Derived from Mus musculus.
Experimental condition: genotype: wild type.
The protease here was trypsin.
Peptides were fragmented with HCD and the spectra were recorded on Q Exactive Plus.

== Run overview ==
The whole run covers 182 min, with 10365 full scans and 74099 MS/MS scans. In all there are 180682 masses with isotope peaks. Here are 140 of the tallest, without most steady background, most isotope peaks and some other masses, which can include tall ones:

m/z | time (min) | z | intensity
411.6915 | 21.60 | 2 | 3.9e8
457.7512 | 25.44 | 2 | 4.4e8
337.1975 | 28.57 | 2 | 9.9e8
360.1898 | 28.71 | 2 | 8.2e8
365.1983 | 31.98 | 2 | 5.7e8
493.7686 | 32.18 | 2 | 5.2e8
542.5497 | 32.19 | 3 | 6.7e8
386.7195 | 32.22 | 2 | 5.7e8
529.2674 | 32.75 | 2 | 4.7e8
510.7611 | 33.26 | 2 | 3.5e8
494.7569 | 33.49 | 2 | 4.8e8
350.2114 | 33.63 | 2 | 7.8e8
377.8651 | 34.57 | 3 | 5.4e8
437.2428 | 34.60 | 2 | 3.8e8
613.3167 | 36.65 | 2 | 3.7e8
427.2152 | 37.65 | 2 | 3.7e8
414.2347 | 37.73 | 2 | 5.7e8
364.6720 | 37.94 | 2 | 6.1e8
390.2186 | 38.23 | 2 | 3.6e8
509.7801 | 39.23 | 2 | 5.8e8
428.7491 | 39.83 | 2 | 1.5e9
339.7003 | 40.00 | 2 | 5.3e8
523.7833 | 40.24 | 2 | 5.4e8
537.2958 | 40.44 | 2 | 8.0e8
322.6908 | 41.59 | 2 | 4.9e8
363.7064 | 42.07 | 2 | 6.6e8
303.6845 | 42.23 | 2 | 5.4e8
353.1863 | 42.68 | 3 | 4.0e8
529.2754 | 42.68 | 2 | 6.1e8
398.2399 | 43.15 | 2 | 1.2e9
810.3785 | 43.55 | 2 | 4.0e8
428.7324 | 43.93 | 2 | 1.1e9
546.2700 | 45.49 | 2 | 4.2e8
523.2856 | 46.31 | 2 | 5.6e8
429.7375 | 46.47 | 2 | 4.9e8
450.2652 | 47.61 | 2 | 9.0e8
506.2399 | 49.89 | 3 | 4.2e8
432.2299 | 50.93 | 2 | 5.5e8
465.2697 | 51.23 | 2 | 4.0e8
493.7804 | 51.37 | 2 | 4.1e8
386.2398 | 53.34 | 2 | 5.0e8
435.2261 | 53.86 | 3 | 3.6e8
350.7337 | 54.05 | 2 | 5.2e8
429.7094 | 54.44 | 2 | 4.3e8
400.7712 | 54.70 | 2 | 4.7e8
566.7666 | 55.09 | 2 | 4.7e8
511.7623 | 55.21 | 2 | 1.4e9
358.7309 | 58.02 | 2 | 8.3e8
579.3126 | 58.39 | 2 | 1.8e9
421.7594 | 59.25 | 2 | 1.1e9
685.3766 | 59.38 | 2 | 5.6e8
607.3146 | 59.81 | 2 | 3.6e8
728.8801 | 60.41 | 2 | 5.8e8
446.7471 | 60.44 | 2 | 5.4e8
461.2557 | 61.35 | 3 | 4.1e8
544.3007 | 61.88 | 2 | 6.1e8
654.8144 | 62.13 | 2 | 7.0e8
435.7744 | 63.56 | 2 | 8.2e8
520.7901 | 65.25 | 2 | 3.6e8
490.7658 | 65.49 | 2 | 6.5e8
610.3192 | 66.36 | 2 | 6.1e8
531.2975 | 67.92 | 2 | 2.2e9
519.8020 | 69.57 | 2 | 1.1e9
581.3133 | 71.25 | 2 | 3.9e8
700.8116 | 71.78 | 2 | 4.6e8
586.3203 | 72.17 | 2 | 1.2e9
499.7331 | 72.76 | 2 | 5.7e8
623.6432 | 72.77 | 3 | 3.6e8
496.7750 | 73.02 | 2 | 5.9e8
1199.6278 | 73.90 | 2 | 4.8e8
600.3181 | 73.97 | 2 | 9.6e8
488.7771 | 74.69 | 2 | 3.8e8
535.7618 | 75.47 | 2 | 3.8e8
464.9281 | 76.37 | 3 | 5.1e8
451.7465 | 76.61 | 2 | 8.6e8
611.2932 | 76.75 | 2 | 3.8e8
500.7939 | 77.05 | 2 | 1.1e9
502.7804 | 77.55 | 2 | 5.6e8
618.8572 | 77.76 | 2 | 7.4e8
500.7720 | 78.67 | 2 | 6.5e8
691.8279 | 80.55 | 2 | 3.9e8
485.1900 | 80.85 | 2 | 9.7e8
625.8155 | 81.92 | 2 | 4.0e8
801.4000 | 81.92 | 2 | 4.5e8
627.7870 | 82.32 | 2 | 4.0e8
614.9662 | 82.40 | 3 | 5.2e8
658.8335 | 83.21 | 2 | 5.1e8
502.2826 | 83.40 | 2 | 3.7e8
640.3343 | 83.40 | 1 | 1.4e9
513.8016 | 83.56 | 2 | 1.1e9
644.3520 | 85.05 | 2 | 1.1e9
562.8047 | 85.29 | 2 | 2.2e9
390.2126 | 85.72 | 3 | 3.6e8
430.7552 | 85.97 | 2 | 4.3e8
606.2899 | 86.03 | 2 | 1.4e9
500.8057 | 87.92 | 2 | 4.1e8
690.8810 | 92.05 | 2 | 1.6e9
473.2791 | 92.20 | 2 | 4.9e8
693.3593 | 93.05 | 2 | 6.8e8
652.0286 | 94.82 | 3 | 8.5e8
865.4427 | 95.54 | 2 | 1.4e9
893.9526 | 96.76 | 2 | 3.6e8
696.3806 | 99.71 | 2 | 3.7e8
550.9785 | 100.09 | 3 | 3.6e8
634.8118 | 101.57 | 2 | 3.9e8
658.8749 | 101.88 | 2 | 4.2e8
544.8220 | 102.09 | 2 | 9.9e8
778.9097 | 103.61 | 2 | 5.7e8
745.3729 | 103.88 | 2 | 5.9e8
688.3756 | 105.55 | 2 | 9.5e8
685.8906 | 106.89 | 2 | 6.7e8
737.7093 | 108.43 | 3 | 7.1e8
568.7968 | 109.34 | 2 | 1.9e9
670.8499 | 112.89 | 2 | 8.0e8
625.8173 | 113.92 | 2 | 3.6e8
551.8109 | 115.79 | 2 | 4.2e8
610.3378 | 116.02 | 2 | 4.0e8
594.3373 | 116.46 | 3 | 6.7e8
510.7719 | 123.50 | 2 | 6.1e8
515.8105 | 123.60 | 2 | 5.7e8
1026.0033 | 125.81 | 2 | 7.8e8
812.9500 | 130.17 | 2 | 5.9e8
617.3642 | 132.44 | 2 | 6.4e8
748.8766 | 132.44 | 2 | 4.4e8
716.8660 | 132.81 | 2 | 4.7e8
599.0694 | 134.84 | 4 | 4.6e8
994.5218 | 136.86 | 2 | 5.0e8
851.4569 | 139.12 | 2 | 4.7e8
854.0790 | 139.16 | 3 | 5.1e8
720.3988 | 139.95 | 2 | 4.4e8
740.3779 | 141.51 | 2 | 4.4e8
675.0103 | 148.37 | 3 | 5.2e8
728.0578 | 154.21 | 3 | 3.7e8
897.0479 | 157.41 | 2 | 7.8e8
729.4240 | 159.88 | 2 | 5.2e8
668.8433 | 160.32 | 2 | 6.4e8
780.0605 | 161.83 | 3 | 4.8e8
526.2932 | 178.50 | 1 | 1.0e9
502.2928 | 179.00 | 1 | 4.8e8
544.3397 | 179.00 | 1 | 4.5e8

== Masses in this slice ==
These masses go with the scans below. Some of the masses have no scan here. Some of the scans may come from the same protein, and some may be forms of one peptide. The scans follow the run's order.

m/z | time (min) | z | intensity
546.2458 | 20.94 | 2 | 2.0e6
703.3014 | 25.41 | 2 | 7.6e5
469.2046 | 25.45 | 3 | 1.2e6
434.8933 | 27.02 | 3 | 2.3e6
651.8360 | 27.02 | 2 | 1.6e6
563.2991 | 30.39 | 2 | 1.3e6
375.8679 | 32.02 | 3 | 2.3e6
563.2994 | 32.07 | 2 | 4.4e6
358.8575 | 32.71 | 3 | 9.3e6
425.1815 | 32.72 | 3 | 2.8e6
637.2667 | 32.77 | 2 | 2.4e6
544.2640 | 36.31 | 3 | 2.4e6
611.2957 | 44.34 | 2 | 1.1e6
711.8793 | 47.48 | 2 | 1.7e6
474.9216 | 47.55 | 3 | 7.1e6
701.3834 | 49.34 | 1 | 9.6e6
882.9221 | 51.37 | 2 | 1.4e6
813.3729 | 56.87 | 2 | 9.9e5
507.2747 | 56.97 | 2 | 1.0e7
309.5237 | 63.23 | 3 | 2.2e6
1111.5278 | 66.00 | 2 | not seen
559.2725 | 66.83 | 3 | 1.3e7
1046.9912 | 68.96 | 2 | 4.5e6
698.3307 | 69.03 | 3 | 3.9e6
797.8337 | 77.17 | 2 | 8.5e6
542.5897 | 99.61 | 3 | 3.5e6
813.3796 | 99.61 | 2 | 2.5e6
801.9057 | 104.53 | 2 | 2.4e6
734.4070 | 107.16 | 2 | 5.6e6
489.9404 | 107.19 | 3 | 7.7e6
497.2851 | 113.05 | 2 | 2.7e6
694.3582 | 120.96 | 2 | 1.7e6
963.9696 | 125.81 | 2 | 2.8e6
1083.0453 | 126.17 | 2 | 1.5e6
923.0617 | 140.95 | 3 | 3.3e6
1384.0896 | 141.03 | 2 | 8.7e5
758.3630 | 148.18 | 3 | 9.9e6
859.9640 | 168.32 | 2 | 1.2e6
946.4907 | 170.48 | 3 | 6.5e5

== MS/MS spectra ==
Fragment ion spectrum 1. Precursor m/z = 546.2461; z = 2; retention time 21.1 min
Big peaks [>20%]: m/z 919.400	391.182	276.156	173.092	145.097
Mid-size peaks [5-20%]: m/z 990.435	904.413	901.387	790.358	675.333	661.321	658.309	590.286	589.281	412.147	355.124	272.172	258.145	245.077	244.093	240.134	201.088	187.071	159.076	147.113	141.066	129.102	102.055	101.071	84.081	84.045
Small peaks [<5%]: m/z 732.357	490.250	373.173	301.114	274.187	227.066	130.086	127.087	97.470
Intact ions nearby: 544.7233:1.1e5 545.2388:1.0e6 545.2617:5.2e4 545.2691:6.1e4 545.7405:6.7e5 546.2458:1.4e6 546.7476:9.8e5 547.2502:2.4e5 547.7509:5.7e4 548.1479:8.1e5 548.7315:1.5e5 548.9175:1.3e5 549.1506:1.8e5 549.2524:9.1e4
Possible peptides:
1. TAEDQGVDEK [very strong]
What each peak is: a2 = 145.097; b2 = 173.092; y2 = 276.156; y8 = 919.400; y3 = 391.182; y7 = 790.358; y2-H2O = 258.145; Imm-Q = 101.071; Imm-E = 102.055; y6-NH3 = 658.309; Imm-E-H2O = 84.045; internal DQ = 244.093; y1-H2O = 129.102; y1 = 147.113; y6 = 675.333; internal AE = 201.088; y8-H2O = 901.387; y9 = 990.435; Imm-K-NH3 = 84.081; internal ED = 245.077; internal ED-H2O = 227.066; internal DQG = 301.114; y1-NH3 = 130.086; y3-H2O = 373.173; y4 = 490.250

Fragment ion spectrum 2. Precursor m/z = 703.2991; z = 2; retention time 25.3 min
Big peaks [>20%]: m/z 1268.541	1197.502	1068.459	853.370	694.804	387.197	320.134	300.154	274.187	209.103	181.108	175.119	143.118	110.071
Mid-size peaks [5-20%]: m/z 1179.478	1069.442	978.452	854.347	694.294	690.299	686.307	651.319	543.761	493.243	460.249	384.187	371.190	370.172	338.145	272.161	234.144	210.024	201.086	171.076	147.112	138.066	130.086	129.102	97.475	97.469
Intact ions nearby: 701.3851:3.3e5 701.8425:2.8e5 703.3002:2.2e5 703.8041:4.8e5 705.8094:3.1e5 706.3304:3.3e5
Possible peptides:
1. HAESQYSSEPDR [strong]
What each peak is: Imm-H = 110.071; b2 = 209.103; y10 = 1197.502; y1 = 175.119; y11 = 1268.541; a2 = 181.108; b3-H2O = 320.134; y9 = 1068.459; y3 = 387.197; y7 = 853.370; y6 = 690.299; precursor-H2O(2+) = 694.294; y3-NH3 = 370.172; b3 = 338.145; y10-H2O = 1179.478; internal AE = 201.086

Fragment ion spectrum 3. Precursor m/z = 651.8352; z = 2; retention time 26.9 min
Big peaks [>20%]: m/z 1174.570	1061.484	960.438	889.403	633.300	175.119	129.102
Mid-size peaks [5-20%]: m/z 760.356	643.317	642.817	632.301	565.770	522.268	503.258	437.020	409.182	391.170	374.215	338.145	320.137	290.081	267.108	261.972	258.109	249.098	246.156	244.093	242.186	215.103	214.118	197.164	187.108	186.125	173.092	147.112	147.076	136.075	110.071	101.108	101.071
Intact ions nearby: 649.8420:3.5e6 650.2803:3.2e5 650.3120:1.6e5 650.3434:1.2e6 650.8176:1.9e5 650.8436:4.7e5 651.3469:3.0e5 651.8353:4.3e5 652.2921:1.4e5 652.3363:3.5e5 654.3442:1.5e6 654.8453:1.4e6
Possible peptides:
1. KITAEQEEAQR [very strong]
What each peak is: y9 = 1061.484; y8 = 960.438; y1 = 175.119; y10 = 1174.570; y7 = 889.403; y6 = 760.356; b2 = 242.186; precursor-NH3(2+) = 643.317; a1 = 101.108; y5 = 632.301; y3 = 374.215; y4 = 503.258; Imm-Q = 101.071

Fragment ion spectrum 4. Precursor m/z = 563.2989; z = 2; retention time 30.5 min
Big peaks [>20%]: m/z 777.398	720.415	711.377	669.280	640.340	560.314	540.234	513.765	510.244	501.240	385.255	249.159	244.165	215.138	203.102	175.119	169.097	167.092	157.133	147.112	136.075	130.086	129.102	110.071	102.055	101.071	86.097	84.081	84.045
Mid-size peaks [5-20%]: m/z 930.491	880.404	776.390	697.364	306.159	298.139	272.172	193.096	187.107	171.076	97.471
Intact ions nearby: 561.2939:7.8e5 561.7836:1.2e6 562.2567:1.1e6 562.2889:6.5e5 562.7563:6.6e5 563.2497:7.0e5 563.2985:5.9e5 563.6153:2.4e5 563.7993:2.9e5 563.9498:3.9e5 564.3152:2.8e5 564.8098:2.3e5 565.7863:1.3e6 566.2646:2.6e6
Possible peptides:
1. VSELH(cam)QEVK [weak]
2. VSELHQE(cam)VK [very weak]
What each peak is for the leading candidate: Imm-L/I = 86.097; y1-H2O = 129.102; Imm-H = 110.071; y1 = 147.112; Imm-K-NH3 = 84.081; y1-NH3 = 130.086; Imm-Q = 101.071; Imm-E-H2O = 84.045; y8(2+) = 513.765; Imm-E = 102.055; b2-H2O = 169.097; y5 = 697.364; b2 = 187.107; b3-H2O = 298.139; b7 = 880.404

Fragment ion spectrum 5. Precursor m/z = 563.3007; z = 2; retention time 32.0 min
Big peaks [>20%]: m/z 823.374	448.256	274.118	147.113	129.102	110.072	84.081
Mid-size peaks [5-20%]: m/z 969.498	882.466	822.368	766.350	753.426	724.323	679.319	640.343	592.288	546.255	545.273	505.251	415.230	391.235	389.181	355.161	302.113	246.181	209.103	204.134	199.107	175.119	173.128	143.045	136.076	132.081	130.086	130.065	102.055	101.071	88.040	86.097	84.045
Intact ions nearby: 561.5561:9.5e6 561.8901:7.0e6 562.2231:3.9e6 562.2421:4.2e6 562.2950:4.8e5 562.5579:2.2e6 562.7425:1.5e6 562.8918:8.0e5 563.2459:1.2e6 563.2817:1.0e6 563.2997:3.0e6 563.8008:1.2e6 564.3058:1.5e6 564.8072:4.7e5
Possible peptides:
1. (cam)-VSELHQEVK [strong]
What each peak is: a1 = 129.102; Imm-K-NH3 = 84.081; Imm-H = 110.072; y1 = 147.113; y8 = 969.498; Imm-L/I = 86.097; y1-NH3 = 130.086; y5 = 640.343; Imm-E = 102.055; y7 = 882.466; Imm-E-H2O = 84.045; Imm-Q = 101.071; b3-H2O = 355.161; y6 = 753.426; y2 = 246.181

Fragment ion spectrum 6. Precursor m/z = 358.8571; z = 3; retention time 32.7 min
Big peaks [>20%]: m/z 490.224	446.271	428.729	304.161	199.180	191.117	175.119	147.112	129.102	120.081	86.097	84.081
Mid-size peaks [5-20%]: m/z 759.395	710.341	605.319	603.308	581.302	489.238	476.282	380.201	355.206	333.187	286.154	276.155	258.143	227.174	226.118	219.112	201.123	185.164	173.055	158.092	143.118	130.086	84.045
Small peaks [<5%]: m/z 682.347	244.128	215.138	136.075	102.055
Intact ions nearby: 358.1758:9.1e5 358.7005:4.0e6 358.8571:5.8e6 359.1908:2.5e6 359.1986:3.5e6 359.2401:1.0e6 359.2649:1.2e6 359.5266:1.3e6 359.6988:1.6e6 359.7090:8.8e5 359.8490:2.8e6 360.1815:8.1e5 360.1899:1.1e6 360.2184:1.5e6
Possible peptides:
1. FAPTRPEEK [very strong]
What each peak is: Imm-F = 120.081; a2 = 191.117; y7(2+) = 428.729; Imm-K-NH3 = 84.081; y1-H2O = 129.102; y1 = 147.112; y1-NH3 = 130.086; y6 = 759.395; internal PTRPE = 581.302; y7(3+) = 286.154; y2-H2O = 258.143; internal PTRPEE = 710.341; y6(2+) = 380.201; b2 = 219.112; Imm-E-H2O = 84.045; y2 = 276.155; internal PTR = 355.206; Imm-E = 102.055

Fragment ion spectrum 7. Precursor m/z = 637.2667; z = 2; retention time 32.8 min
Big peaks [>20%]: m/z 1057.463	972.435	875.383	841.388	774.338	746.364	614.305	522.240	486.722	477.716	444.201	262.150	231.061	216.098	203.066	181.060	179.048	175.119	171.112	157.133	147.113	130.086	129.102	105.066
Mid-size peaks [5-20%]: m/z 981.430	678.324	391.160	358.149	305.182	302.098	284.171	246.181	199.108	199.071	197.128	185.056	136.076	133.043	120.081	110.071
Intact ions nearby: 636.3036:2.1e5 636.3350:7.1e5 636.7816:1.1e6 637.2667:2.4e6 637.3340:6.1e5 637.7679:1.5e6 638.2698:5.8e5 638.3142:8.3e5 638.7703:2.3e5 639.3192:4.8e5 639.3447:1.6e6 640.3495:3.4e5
Possible peptides:
1. DDAPTC(cam)GIC(cam)HK [very strong]
What each peak is: b2 = 231.061; y8(2+) = 486.722; y8 = 972.435; y1 = 147.113; y7 = 875.383; y6 = 774.338; y1-H2O = 129.102; y5 = 614.305; y3 = 444.201; a2 = 203.066; y8-H2O(2+) = 477.716; internal GI = 171.112; y9(2+) = 522.240; y1-NH3 = 130.086; Imm-H = 110.071; internal PT = 199.108; b3 = 302.098; y2 = 284.171; Imm-C(cam) = 133.043

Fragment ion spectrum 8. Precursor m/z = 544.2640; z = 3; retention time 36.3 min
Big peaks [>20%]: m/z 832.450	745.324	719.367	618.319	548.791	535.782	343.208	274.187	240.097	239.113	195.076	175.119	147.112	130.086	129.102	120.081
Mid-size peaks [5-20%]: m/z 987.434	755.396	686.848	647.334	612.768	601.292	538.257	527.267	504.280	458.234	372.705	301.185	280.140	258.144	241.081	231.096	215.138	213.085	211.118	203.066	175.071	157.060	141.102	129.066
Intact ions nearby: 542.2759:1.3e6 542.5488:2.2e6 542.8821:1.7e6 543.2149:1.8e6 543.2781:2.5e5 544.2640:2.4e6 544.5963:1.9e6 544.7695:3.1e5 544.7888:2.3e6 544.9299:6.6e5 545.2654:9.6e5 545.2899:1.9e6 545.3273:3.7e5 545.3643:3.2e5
Possible peptides:
1. EEFEH(cam)QQKELEK [very weak]
2. EEFEHQQK(cam)ELEK [very weak]
What each peak is for the leading candidate: Imm-F = 120.081; y1-H2O = 129.102; y1 = 147.112; y1-NH3 = 130.086; y8(2+) = 548.791; a2 = 231.096; y10(2+) = 686.848; y2-H2O = 258.144; precursor-H2O(3+) = 538.257; b2-H2O = 241.081; b9-H2O(2+) = 612.768; y10(3+) = 458.234

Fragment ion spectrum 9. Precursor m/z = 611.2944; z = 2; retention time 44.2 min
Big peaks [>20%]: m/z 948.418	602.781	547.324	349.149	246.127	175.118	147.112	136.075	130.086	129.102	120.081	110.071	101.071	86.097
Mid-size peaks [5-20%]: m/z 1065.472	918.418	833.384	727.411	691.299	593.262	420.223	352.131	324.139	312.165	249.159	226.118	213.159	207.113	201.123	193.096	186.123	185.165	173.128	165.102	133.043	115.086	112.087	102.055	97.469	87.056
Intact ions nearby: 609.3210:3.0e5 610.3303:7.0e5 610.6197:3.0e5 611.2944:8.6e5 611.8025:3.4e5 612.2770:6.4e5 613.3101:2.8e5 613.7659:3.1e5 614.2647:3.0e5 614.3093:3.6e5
Possible peptides:
1. RFEEELNER [very strong]
What each peak is: Imm-L/I = 86.097; y1 = 175.118; precursor-NH3(2+) = 602.781; Imm-F = 120.081; Imm-E = 102.055; b5 = 691.299; Imm-R-NH3 = 112.087; Imm-N = 87.056; y8 = 1065.472; b7 = 918.418

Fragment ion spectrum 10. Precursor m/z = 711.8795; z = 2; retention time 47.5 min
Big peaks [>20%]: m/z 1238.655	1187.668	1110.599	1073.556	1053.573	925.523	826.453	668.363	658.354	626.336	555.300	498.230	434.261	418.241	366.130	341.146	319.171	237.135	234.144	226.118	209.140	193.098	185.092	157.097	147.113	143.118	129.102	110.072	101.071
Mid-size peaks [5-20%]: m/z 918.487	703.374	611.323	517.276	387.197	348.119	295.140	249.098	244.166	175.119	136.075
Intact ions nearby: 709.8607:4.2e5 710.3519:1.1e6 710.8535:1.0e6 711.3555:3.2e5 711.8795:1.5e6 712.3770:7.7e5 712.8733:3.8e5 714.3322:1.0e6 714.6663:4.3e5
Possible peptides:
1. SPQGQVLSAHVSGR [very strong]
What each peak is: y8 = 826.453; y11 = 1110.599; y9 = 925.523; Imm-H = 110.072; Imm-Q = 101.071; internal HV-CO = 209.140; internal HV = 237.135; a2 = 157.097; y3 = 319.171; y13(2+) = 668.363; y6 = 626.336; y5 = 555.300; y12 = 1238.655; internal PQ = 226.118; y10 = 1053.573; b2 = 185.092; b5 = 498.230; y4 = 418.241; y1 = 175.119; y12-NH3(2+) = 611.323; b3-H2O = 295.140

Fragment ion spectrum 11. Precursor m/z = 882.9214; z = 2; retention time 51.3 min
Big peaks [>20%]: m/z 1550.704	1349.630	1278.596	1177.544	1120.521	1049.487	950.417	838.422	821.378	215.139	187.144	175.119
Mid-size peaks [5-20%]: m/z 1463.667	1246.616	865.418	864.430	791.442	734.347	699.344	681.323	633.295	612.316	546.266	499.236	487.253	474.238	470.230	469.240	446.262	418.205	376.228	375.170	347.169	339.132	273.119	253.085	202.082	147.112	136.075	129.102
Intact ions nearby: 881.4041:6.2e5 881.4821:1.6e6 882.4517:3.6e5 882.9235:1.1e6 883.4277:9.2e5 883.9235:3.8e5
Possible peptides:
1. TLSNATGAVESTSQAGDR [very strong]
What each peak is: y12 = 1177.544; y9 = 950.417; y13 = 1278.596; y10 = 1049.487; y1 = 175.119; y8 = 821.378; a2 = 187.144; y11 = 1120.521; b2 = 215.139; y14 = 1349.630; y16 = 1550.704; internal SN = 202.082; y2-NH3 = 273.119; y6 = 633.295; b5 = 487.253; y4 = 418.205; y7 = 734.347; y3 = 347.169; b5-H2O = 469.240; y5 = 546.266; y15 = 1463.667; b5-NH3 = 470.230

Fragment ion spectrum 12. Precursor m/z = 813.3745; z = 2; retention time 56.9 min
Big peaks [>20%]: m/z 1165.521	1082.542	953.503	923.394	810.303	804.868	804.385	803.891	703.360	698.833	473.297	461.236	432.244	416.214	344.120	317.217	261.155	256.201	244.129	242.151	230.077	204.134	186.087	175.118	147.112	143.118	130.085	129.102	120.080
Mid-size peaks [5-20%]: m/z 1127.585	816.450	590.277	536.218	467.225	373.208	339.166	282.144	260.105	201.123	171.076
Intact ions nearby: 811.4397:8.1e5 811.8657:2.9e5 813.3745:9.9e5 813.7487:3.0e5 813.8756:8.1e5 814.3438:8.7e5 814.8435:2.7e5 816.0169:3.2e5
Possible peptides:
1. NDNAEEHLLEAENK [very strong]
What each peak is: y1-H2O = 129.102; y2 = 261.155; y1 = 147.112; precursor-NH3(2+) = 804.868; b2 = 230.077; y8 = 953.503; b7 = 810.303; y9 = 1082.542; y1-NH3 = 130.085; y2-NH3 = 244.129; b8 = 923.394; y6 = 703.360; y4 = 461.236; internal NA = 186.087; b10 = 1165.521; y12(2+) = 698.833; b3 = 344.120; y5 = 590.277; y7 = 816.450

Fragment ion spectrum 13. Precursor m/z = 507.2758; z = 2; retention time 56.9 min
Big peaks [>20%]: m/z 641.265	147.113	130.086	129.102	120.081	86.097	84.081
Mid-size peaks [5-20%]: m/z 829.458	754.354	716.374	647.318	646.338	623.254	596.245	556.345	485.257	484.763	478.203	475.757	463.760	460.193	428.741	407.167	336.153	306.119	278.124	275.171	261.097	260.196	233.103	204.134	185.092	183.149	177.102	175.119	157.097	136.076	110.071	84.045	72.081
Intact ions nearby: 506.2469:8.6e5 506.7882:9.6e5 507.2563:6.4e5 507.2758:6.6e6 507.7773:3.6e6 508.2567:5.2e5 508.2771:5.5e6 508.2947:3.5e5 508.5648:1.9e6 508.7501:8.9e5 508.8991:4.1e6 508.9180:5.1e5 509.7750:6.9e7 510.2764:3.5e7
Possible peptides:
1. SPIC(cam)PALAGK [very strong]
What each peak is: Imm-L/I = 86.097; y1 = 147.113; y1-H2O = 129.102; Imm-K-NH3 = 84.081; y1-NH3 = 130.086; y6 = 556.345; a2 = 157.097; y7 = 716.374; b2 = 185.092; y9(2+) = 463.760; y2 = 204.134; y8 = 829.458; y3 = 275.171

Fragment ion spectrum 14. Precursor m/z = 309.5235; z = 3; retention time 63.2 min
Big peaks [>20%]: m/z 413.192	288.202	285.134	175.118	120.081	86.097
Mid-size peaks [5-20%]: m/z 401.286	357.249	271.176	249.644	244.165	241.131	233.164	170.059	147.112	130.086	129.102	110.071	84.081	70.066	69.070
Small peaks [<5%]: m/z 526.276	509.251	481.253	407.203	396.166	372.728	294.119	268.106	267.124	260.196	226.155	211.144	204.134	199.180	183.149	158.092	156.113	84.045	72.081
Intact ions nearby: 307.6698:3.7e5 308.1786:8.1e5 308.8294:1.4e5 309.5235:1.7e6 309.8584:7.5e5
Possible peptides:
1. FHQLILR [very strong]
What each peak is: Imm-L/I = 86.097; y2 = 288.202; b3 = 413.192; b2 = 285.134; y1 = 175.118; Imm-F = 120.081; y3 = 401.286; Imm-H = 110.071; y2-NH3 = 271.176; b4 = 526.276; y1-NH3 = 158.092; b3-NH3 = 396.166; Imm-Q-NH3 = 84.045; b2-H2O = 267.124; b4-NH3 = 509.251

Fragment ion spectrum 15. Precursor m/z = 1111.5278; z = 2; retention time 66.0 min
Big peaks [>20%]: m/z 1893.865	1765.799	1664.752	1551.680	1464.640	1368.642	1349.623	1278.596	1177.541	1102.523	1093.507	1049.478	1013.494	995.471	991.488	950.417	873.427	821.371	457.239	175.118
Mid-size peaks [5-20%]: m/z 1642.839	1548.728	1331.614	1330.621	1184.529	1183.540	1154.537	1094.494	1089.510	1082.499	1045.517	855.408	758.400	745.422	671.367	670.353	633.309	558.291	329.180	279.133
Relative to scan 11, the neutral mass is about 457.21 Da heavier. Shared peaks include that scan's y1, y8, y9, y10, y12, y13 and y14.
Possible peptides:
1. KAEGATLSN(deam)ATGAVESTSQAGDR [very strong]
What each peak is: y16 = 1551.680; y14 = 1349.623; b12 = 1102.523; y13 = 1278.596; y12 = 1177.541; y1 = 175.118; b9 = 873.427; y18 = 1765.799; y17 = 1664.752; y8 = 821.371; y9 = 950.417; y20 = 1893.865; y15 = 1464.640; y10 = 1049.478; b5 = 457.239; b6 = 558.291; b3 = 329.180; b7 = 671.367; b9-H2O = 855.408; y14-H2O = 1331.614; b11 = 1045.517; b8 = 758.400

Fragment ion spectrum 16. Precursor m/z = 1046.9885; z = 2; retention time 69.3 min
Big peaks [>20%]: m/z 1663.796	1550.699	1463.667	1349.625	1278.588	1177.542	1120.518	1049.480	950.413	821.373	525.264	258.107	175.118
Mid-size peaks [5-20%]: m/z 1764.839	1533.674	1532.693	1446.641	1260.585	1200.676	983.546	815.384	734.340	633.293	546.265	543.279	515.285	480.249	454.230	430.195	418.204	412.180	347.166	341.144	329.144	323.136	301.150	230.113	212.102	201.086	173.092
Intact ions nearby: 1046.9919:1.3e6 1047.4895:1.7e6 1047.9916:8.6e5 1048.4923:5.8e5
Against scan 11, the neutral mass is about 328.13 Da heavier. Recurring here: that scan's y9, y10, y11, y12, y13, y14, y15 and y16. Shifted by that mass: scan 11's b2 to 543.279 (b6 here), b5 to 815.384 (b9 here).
Possible peptides:
1. AEGATLSNATGAVESTSQAGDR [very strong]
What each peak is: y16 = 1550.699; y13 = 1278.588; y12 = 1177.542; y9 = 950.413; y15 = 1463.667; y8 = 821.373; y10 = 1049.480; y14 = 1349.625; y1 = 175.118; b3 = 258.107; y11 = 1120.518; y17 = 1663.796; b6-H2O = 525.264; y4 = 418.204; b5-H2O = 412.180; y6 = 633.293; y3 = 347.166; y16-NH3 = 1533.674; y7 = 734.340; a3 = 230.113; y18 = 1764.839; y16-H2O = 1532.693; a4 = 301.150; b2 = 201.086; y15-NH3 = 1446.641; b9 = 815.384; b4 = 329.144; a2 = 173.092; a6 = 515.285; b6 = 543.279; b5 = 430.195; y13-H2O = 1260.585; y5 = 546.265

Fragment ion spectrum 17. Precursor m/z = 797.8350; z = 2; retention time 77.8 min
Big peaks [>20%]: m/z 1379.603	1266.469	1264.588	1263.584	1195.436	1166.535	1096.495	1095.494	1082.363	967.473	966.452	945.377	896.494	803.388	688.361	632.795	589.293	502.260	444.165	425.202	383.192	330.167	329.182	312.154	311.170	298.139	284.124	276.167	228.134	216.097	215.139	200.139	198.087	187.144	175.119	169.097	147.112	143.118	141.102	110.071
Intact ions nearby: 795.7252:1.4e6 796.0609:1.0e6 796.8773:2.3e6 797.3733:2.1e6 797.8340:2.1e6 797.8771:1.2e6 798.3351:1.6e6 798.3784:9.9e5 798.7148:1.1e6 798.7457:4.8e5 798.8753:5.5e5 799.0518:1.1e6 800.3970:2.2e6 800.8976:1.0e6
Possible peptides:
1. QSIAIDDC(cam)TFHQC(cam) [strong]
What each peak is: y8 = 1082.363; y3 = 444.165; b3-NH3 = 312.154; b3-H2O = 311.170; b2-H2O = 198.087; b4-NH3 = 383.192; y9 = 1195.436; Imm-H = 110.071; y10 = 1266.469; b3 = 329.182; b2 = 216.097

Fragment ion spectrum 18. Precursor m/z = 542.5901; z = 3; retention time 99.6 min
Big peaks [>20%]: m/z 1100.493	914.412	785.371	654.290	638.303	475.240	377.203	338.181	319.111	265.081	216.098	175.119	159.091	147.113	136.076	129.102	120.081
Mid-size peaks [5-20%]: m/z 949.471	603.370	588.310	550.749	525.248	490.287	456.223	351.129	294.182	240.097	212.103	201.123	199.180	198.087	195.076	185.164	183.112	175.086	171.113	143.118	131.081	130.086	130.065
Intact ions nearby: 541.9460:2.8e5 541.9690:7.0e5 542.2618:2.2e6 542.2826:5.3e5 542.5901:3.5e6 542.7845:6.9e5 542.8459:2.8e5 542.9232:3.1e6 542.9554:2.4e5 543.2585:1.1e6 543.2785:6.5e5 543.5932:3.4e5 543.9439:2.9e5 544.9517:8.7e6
Possible peptides:
1. NPSQVWEFYHYR [very strong]
What each peak is: Imm-F = 120.081; Imm-Y = 136.076; y5 = 785.371; y1 = 175.119; y6 = 914.412; y3 = 475.240; Imm-W = 159.091; y4 = 638.303; internal SQ = 216.098; y7 = 1100.493; y2 = 338.181; b2-NH3 = 195.076; b2 = 212.103; internal SQ-H2O = 198.087; y7(2+) = 550.749

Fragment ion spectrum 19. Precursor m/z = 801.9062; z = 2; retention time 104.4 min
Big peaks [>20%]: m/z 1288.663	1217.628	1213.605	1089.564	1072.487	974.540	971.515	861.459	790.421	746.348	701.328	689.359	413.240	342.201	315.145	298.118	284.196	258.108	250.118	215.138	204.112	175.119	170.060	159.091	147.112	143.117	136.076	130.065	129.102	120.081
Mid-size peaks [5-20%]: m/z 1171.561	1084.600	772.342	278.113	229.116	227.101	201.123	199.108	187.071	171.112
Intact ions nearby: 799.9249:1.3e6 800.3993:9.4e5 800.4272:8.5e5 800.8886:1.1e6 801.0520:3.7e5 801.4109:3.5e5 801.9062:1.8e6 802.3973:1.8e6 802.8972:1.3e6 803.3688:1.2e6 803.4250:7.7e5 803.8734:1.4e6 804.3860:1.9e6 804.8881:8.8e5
Possible peptides:
1. WQAQDLATPQAFAR [very strong]
What each peak is: y12 = 1288.663; Imm-W = 159.091; y8 = 861.459; y9 = 974.540; b2-NH3 = 298.118; y10 = 1089.564; b2 = 315.145; y7 = 790.421; y11 = 1217.628; y1 = 175.119; Imm-F = 120.081

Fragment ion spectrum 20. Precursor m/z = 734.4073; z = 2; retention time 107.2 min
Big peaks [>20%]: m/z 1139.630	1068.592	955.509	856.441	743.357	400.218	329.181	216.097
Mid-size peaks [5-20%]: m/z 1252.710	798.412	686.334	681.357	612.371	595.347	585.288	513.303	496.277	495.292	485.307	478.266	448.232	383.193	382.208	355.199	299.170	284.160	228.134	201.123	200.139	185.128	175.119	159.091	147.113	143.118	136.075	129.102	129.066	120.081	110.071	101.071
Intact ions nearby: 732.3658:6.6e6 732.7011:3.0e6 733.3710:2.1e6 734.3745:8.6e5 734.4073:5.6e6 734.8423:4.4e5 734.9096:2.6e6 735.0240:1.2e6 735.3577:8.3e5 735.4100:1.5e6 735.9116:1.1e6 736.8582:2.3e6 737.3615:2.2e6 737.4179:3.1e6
Possible peptides:
1. TNLALVIGTHSWR [very strong]
What each peak is: y7 = 856.441; b2 = 216.097; y8 = 955.509; y6 = 743.357; y9 = 1068.592; b3 = 329.181; y10 = 1139.630; b4 = 400.218; Imm-H = 110.071; b5 = 513.303; internal NL = 228.134; y1 = 175.119; y4 = 585.288; b4-NH3 = 383.193; y11 = 1252.710; y5 = 686.334; b5-NH3 = 496.277; internal LA = 185.128; y3 = 448.232; b5-H2O = 495.292; b6 = 612.371; b4-H2O = 382.208; a5 = 485.307; b6-NH3 = 595.347; internal NLA = 299.170; internal NL-CO = 200.139; Imm-W = 159.091

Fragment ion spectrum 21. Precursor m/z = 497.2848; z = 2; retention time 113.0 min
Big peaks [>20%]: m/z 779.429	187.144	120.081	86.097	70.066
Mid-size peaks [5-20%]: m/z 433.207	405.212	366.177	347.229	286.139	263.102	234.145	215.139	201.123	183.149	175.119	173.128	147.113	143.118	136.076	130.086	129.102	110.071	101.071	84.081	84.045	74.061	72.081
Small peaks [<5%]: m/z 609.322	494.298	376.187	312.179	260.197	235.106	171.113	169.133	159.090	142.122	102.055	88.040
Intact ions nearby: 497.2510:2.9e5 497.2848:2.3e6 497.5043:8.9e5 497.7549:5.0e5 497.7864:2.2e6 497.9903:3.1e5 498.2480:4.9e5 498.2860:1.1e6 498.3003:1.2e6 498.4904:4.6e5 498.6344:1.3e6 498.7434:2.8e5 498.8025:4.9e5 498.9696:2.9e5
Possible peptides:
1. TIGIDFLSK [very strong]
What each peak is: a2 = 187.144; Imm-L/I = 86.097; Imm-F = 120.081; y7 = 779.429; b2 = 215.139; y1-H2O = 129.102; y1 = 147.113; internal GID = 286.139; a1 = 74.061; y2 = 234.145; Imm-K-NH3 = 84.081; internal IG-CO = 143.118; internal GIDF = 433.207; y3 = 347.229; y1-NH3 = 130.086; internal LS-CO = 173.128; internal DF = 263.102; internal LS = 201.123; y4 = 494.298; internal DF-CO = 235.106; y5 = 609.322; internal IG = 171.113; Imm-D = 88.040; internal IDF = 376.187

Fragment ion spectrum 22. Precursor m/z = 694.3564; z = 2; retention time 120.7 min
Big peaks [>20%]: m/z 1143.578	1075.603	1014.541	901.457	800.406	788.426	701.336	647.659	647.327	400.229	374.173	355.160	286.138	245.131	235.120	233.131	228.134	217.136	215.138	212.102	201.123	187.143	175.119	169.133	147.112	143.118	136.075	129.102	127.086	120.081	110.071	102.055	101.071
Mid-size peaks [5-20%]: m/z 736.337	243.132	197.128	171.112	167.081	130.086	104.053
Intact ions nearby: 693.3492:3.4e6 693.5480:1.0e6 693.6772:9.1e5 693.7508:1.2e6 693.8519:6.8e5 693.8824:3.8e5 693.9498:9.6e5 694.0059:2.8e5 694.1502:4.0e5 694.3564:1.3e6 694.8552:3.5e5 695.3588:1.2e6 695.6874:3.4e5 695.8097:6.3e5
Possible peptides:
1. MLEITVWDQPR [very strong]
What each peak is: y1 = 175.119; a2 = 217.136; y7 = 901.457; b2 = 245.131; y5 = 701.336; Imm-Q = 101.071; b3 = 374.173; y3 = 400.229; y9 = 1143.578; y8 = 1014.541; y6 = 800.406; Imm-E = 102.055; Imm-M = 104.053

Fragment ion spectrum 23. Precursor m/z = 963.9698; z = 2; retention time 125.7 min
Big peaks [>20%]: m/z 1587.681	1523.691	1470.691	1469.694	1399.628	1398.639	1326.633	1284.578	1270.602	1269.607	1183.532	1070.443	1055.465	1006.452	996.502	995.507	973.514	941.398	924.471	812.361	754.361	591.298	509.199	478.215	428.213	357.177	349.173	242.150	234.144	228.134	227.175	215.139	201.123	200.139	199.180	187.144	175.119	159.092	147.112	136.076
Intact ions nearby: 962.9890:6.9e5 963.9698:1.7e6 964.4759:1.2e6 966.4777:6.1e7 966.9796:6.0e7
Possible peptides:
1. LILSTDTLEEFQEM(ox)NK [very strong]
What each peak is: a2 = 199.180; b2 = 227.175; y8 = 1070.443; y6 = 812.361; y13-CH4SO = 1523.691; y9 = 1183.532; y13 = 1587.681; y7 = 941.398; y1 = 147.112; y10 = 1284.578; y8-CH4SO = 1006.452
Probably mixed in: TLLQGSGC(cam)LAGIYLEDSK/2 at m/z 962.99, with b2 = 215.139; y2 = 234.144; y3 = 349.173; y4 = 478.215; y5 = 591.298; y6 = 754.361; y8 = 924.471; y9 = 995.507; y14 = 1469.694

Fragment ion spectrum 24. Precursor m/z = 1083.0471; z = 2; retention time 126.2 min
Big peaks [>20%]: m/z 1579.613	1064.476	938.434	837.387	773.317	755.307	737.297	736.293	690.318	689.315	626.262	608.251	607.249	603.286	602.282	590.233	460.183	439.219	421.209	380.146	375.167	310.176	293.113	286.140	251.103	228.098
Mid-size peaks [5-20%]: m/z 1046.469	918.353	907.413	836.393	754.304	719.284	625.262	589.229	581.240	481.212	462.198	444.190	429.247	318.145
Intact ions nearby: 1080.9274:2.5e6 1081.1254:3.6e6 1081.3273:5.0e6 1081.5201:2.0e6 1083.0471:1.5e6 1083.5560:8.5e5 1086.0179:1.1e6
Possible peptides:
1. TLDPLYQQSLVFDESPQGK [weak]
2. WSWAGALHHSSPGRKTSGSR [very weak]
What each peak is for the leading candidate: y4 = 429.247; y8 = 907.413

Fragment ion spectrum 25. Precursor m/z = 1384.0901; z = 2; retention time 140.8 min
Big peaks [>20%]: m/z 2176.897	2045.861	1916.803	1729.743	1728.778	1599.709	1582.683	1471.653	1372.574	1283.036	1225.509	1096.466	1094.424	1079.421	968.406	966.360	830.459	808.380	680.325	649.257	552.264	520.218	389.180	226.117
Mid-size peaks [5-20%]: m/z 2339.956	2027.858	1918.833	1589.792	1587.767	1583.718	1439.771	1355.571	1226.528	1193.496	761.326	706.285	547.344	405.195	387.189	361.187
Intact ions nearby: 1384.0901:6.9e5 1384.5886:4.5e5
Possible peptides:
1. TTPQYMEGMEQVFEQC(cam)QQFEEK [very strong]
What each peak is: y10 = 1372.574; internal PQ = 226.117; internal PQY = 389.180; y7 = 968.406; y9 = 1225.509; y15 = 1916.803; y11 = 1471.653; y4 = 552.264; y13 = 1728.778; y8 = 1096.466; y16 = 2045.861; y12 = 1599.709; y5 = 680.325; y20(2+) = 1283.036; y17 = 2176.897; y12-NH3 = 1582.683; internal PQYM = 520.218; y6 = 808.380; y18 = 2339.956; y3-H2O = 387.189; y10-NH3 = 1355.571; y16-H2O = 2027.858; internal PQYMEG = 706.285; y3 = 405.195

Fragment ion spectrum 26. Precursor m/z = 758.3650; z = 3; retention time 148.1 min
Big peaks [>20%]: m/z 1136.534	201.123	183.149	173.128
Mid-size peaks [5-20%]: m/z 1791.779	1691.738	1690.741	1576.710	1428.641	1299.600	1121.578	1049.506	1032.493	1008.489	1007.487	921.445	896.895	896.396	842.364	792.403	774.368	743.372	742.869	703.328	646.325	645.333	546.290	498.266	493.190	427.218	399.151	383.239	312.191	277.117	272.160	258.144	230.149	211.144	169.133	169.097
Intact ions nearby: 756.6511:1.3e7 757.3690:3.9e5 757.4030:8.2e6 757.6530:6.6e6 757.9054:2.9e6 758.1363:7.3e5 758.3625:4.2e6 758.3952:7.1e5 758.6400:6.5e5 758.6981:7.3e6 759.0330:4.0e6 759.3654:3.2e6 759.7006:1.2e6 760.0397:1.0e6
Possible peptides:
1. SIAPITDFEYSQEFFDHVK [very strong]
What each peak is: a2 = 173.128; b2 = 201.123; internal PI-CO = 183.149; y9 = 1136.534; y6 = 792.403; y10 = 1299.600; internal AP = 169.097; internal PITD = 427.218; y5 = 645.333; y7 = 921.445; y3 = 383.239; internal PI = 211.144; internal PITDFE = 703.328; y4 = 498.266; y11 = 1428.641; y14 = 1791.779; y14(2+)+i = 896.895; internal PIT = 312.191; b3 = 272.160; y8 = 1049.506; internal FE = 277.117; y14(2+) = 896.396; y13+i = 1691.738; internal TDFE = 493.190; y13 = 1690.741

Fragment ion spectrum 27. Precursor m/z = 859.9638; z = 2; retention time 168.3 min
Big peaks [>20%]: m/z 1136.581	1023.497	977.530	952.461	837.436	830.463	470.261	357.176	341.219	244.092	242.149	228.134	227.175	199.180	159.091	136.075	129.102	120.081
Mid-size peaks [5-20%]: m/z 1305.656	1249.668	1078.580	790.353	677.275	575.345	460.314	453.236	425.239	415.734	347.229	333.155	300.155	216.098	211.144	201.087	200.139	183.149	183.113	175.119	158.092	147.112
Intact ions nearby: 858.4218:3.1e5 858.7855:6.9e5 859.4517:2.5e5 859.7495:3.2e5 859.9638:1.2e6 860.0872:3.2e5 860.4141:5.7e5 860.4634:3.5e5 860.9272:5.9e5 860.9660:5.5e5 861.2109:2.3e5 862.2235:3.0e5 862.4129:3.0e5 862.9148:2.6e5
Possible peptides:
1. LLNEIIADFDDLLSK [very strong]
What each peak is: Imm-F = 120.081; y10 = 1136.581; y9 = 1023.497; internal LNE = 357.176; internal NE = 244.092; b4 = 470.261; a2 = 199.180; y8 = 952.461; internal LN = 228.134; b2 = 227.175; y1-H2O = 129.102; b3 = 341.219; y7 = 837.436; internal IAD = 300.155; y11 = 1249.668; internal LN-CO = 200.139; internal NE-CO = 216.098; b4-NH3 = 453.236; y1 = 147.112; y3 = 347.229; y5 = 575.345; y4 = 460.314

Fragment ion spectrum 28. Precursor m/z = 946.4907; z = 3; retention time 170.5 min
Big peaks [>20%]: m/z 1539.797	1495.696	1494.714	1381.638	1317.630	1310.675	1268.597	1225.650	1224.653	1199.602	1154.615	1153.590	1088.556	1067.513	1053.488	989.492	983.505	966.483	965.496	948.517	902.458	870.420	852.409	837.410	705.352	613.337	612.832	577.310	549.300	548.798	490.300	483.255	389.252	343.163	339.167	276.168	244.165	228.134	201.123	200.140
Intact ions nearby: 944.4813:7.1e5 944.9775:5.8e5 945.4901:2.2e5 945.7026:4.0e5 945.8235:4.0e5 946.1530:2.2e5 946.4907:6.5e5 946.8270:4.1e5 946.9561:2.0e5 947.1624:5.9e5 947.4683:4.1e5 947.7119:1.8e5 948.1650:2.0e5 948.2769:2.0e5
Possible peptides:
1. ELNIDVADVESLLVQC(cam)ILDNTIHGR selected as M+1 [very weak]
2. ELNIDVADVESLLVQC(cam)ILDN(deam)TIHGR [very weak]
3. AAGTTVVEVEEIVDIGSFAPEDIHIPK selected as M+1 [very weak]
What each peak is for the leading candidate: b8 = 870.420; b3-H2O = 339.167; b8-H2O = 852.409

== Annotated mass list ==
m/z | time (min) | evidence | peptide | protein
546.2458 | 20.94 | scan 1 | TAEDQGVDEK | Gnal
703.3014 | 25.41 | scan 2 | HAESQYSSEPDR | a variant or close relative of Rims1
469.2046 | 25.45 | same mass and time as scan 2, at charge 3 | HAESQYSSEPDR | a variant or close relative of Rims1
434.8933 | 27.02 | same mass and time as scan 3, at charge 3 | KITAEQEEAQR | Slc8a2
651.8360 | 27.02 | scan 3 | KITAEQEEAQR | Slc8a2
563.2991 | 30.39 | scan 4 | VSELH(cam)QEVK (uncertain) | Pacsin1, if the peptide is right
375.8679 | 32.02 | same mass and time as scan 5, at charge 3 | (cam)-VSELHQEVK | Pacsin1
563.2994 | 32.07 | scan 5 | (cam)-VSELHQEVK | Pacsin1
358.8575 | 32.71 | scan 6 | FAPTRPEEK | Uqcc2
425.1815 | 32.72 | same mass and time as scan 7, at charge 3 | DDAPTC(cam)GIC(cam)HK | Rims1
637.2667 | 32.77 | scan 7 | DDAPTC(cam)GIC(cam)HK | Rims1
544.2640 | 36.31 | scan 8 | EEFEH(cam)QQKELEK (only a guess) | Hspa8, if the peptide is right
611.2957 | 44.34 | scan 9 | RFEEELNER | Adcy2
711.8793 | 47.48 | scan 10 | SPQGQVLSAHVSGR | Ap2m1
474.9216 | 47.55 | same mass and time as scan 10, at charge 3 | SPQGQVLSAHVSGR | Ap2m1
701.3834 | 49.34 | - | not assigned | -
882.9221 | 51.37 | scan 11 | TLSNATGAVESTSQAGDR | Pacsin1
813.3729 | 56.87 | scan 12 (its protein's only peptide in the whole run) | NDNAEEHLLEAENK | Bcap29 (rests on one peptide)
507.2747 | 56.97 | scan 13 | SPIC(cam)PALAGK | Sirt5
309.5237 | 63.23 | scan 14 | FHQLILR | Mras
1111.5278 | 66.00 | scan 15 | KAEGATLSN(deam)ATGAVESTSQAGDR | Pacsin1
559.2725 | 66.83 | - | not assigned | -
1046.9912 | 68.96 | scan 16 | AEGATLSNATGAVESTSQAGDR | Pacsin1
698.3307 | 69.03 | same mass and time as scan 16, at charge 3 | AEGATLSNATGAVESTSQAGDR | Pacsin1
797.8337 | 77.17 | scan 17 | QSIAIDDC(cam)TFHQC(cam) | Ap2m1
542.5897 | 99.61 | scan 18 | NPSQVWEFYHYR | Sirt5
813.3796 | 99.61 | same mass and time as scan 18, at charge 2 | NPSQVWEFYHYR | Sirt5
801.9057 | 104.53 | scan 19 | WQAQDLATPQAFAR | Sirt5
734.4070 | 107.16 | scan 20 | TNLALVIGTHSWR | Slc8a2
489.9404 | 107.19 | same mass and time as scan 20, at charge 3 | TNLALVIGTHSWR | Slc8a2
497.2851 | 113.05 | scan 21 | TIGIDFLSK | Rab6b (or a close relative)
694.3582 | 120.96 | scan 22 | MLEITVWDQPR | Rims1
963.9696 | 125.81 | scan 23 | LILSTDTLEEFQEM(ox)NK | Uqcc2
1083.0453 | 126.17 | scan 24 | TLDPLYQQSLVFDESPQGK (uncertain) | Rims1, if the peptide is right
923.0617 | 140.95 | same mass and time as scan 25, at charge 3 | TTPQYMEGMEQVFEQC(cam)QQFEEK | Pacsin1
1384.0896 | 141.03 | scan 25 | TTPQYMEGMEQVFEQC(cam)QQFEEK | Pacsin1
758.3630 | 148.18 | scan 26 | SIAPITDFEYSQEFFDHVK | Gnal
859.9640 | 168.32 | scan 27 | LLNEIIADFDDLLSK | Adcy2
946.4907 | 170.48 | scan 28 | ELNIDVADVESLLVQC(cam)ILDNTIHGR selected as M+1 (only a guess) | Cops2, if the peptide is right

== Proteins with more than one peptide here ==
- Scans 1 and 26: 2 peptides of Guanine nucleotide-binding protein G(olf) subunit alpha (Gnal, Q8CGK7). These scans cover residues 10-19 and 120-138 of its 381 residues.
- Scans 2, 7 and 22: 3 peptides of Regulating synaptic membrane exocytosis protein 1 (Rims1, Q99NE5) or of its close relatives. Scan 24 may belong here too.
- Scans 3 and 20: 2 peptides of Sodium/calcium exchanger 2 (Slc8a2, Q8K596). These scans cover residues 634-644 and 680-692 of its 921 residues.
- Scans 5, 11, 15, 16 and 25: 5 peptides of Protein kinase C and casein kinase substrate in neurons protein 1 (Pacsin1, Q61644). These scans cover residues 91-99, 216-237 and 319-341 of its 441 residues. Scan 4 may belong here too.
- Scans 6 and 23: 2 peptides of Ubiquinol-cytochrome c reductase complex assembly factor 2 (Uqcc2, Q9CQY6). These scans cover residues 90-105 and 115-123 of its 136 residues.
- Scans 9 and 27: 2 peptides of Adenylate cyclase type 2 (Adcy2, Q80TL1). These scans cover residues 547-555 and 914-928 of its 1090 residues.
- Scans 10 and 17: 2 peptides of AP-2 complex subunit mu (Ap2m1, P84091). These scans cover residues 186-199 and 239-251 of its 435 residues.
- Scans 13, 18 and 19: 3 peptides of NAD-dependent protein deacylase sirtuin-5, mitochondrial (Sirt5, Q8K2C6). These scans cover residues 80-105 and 178-187 of its 310 residues.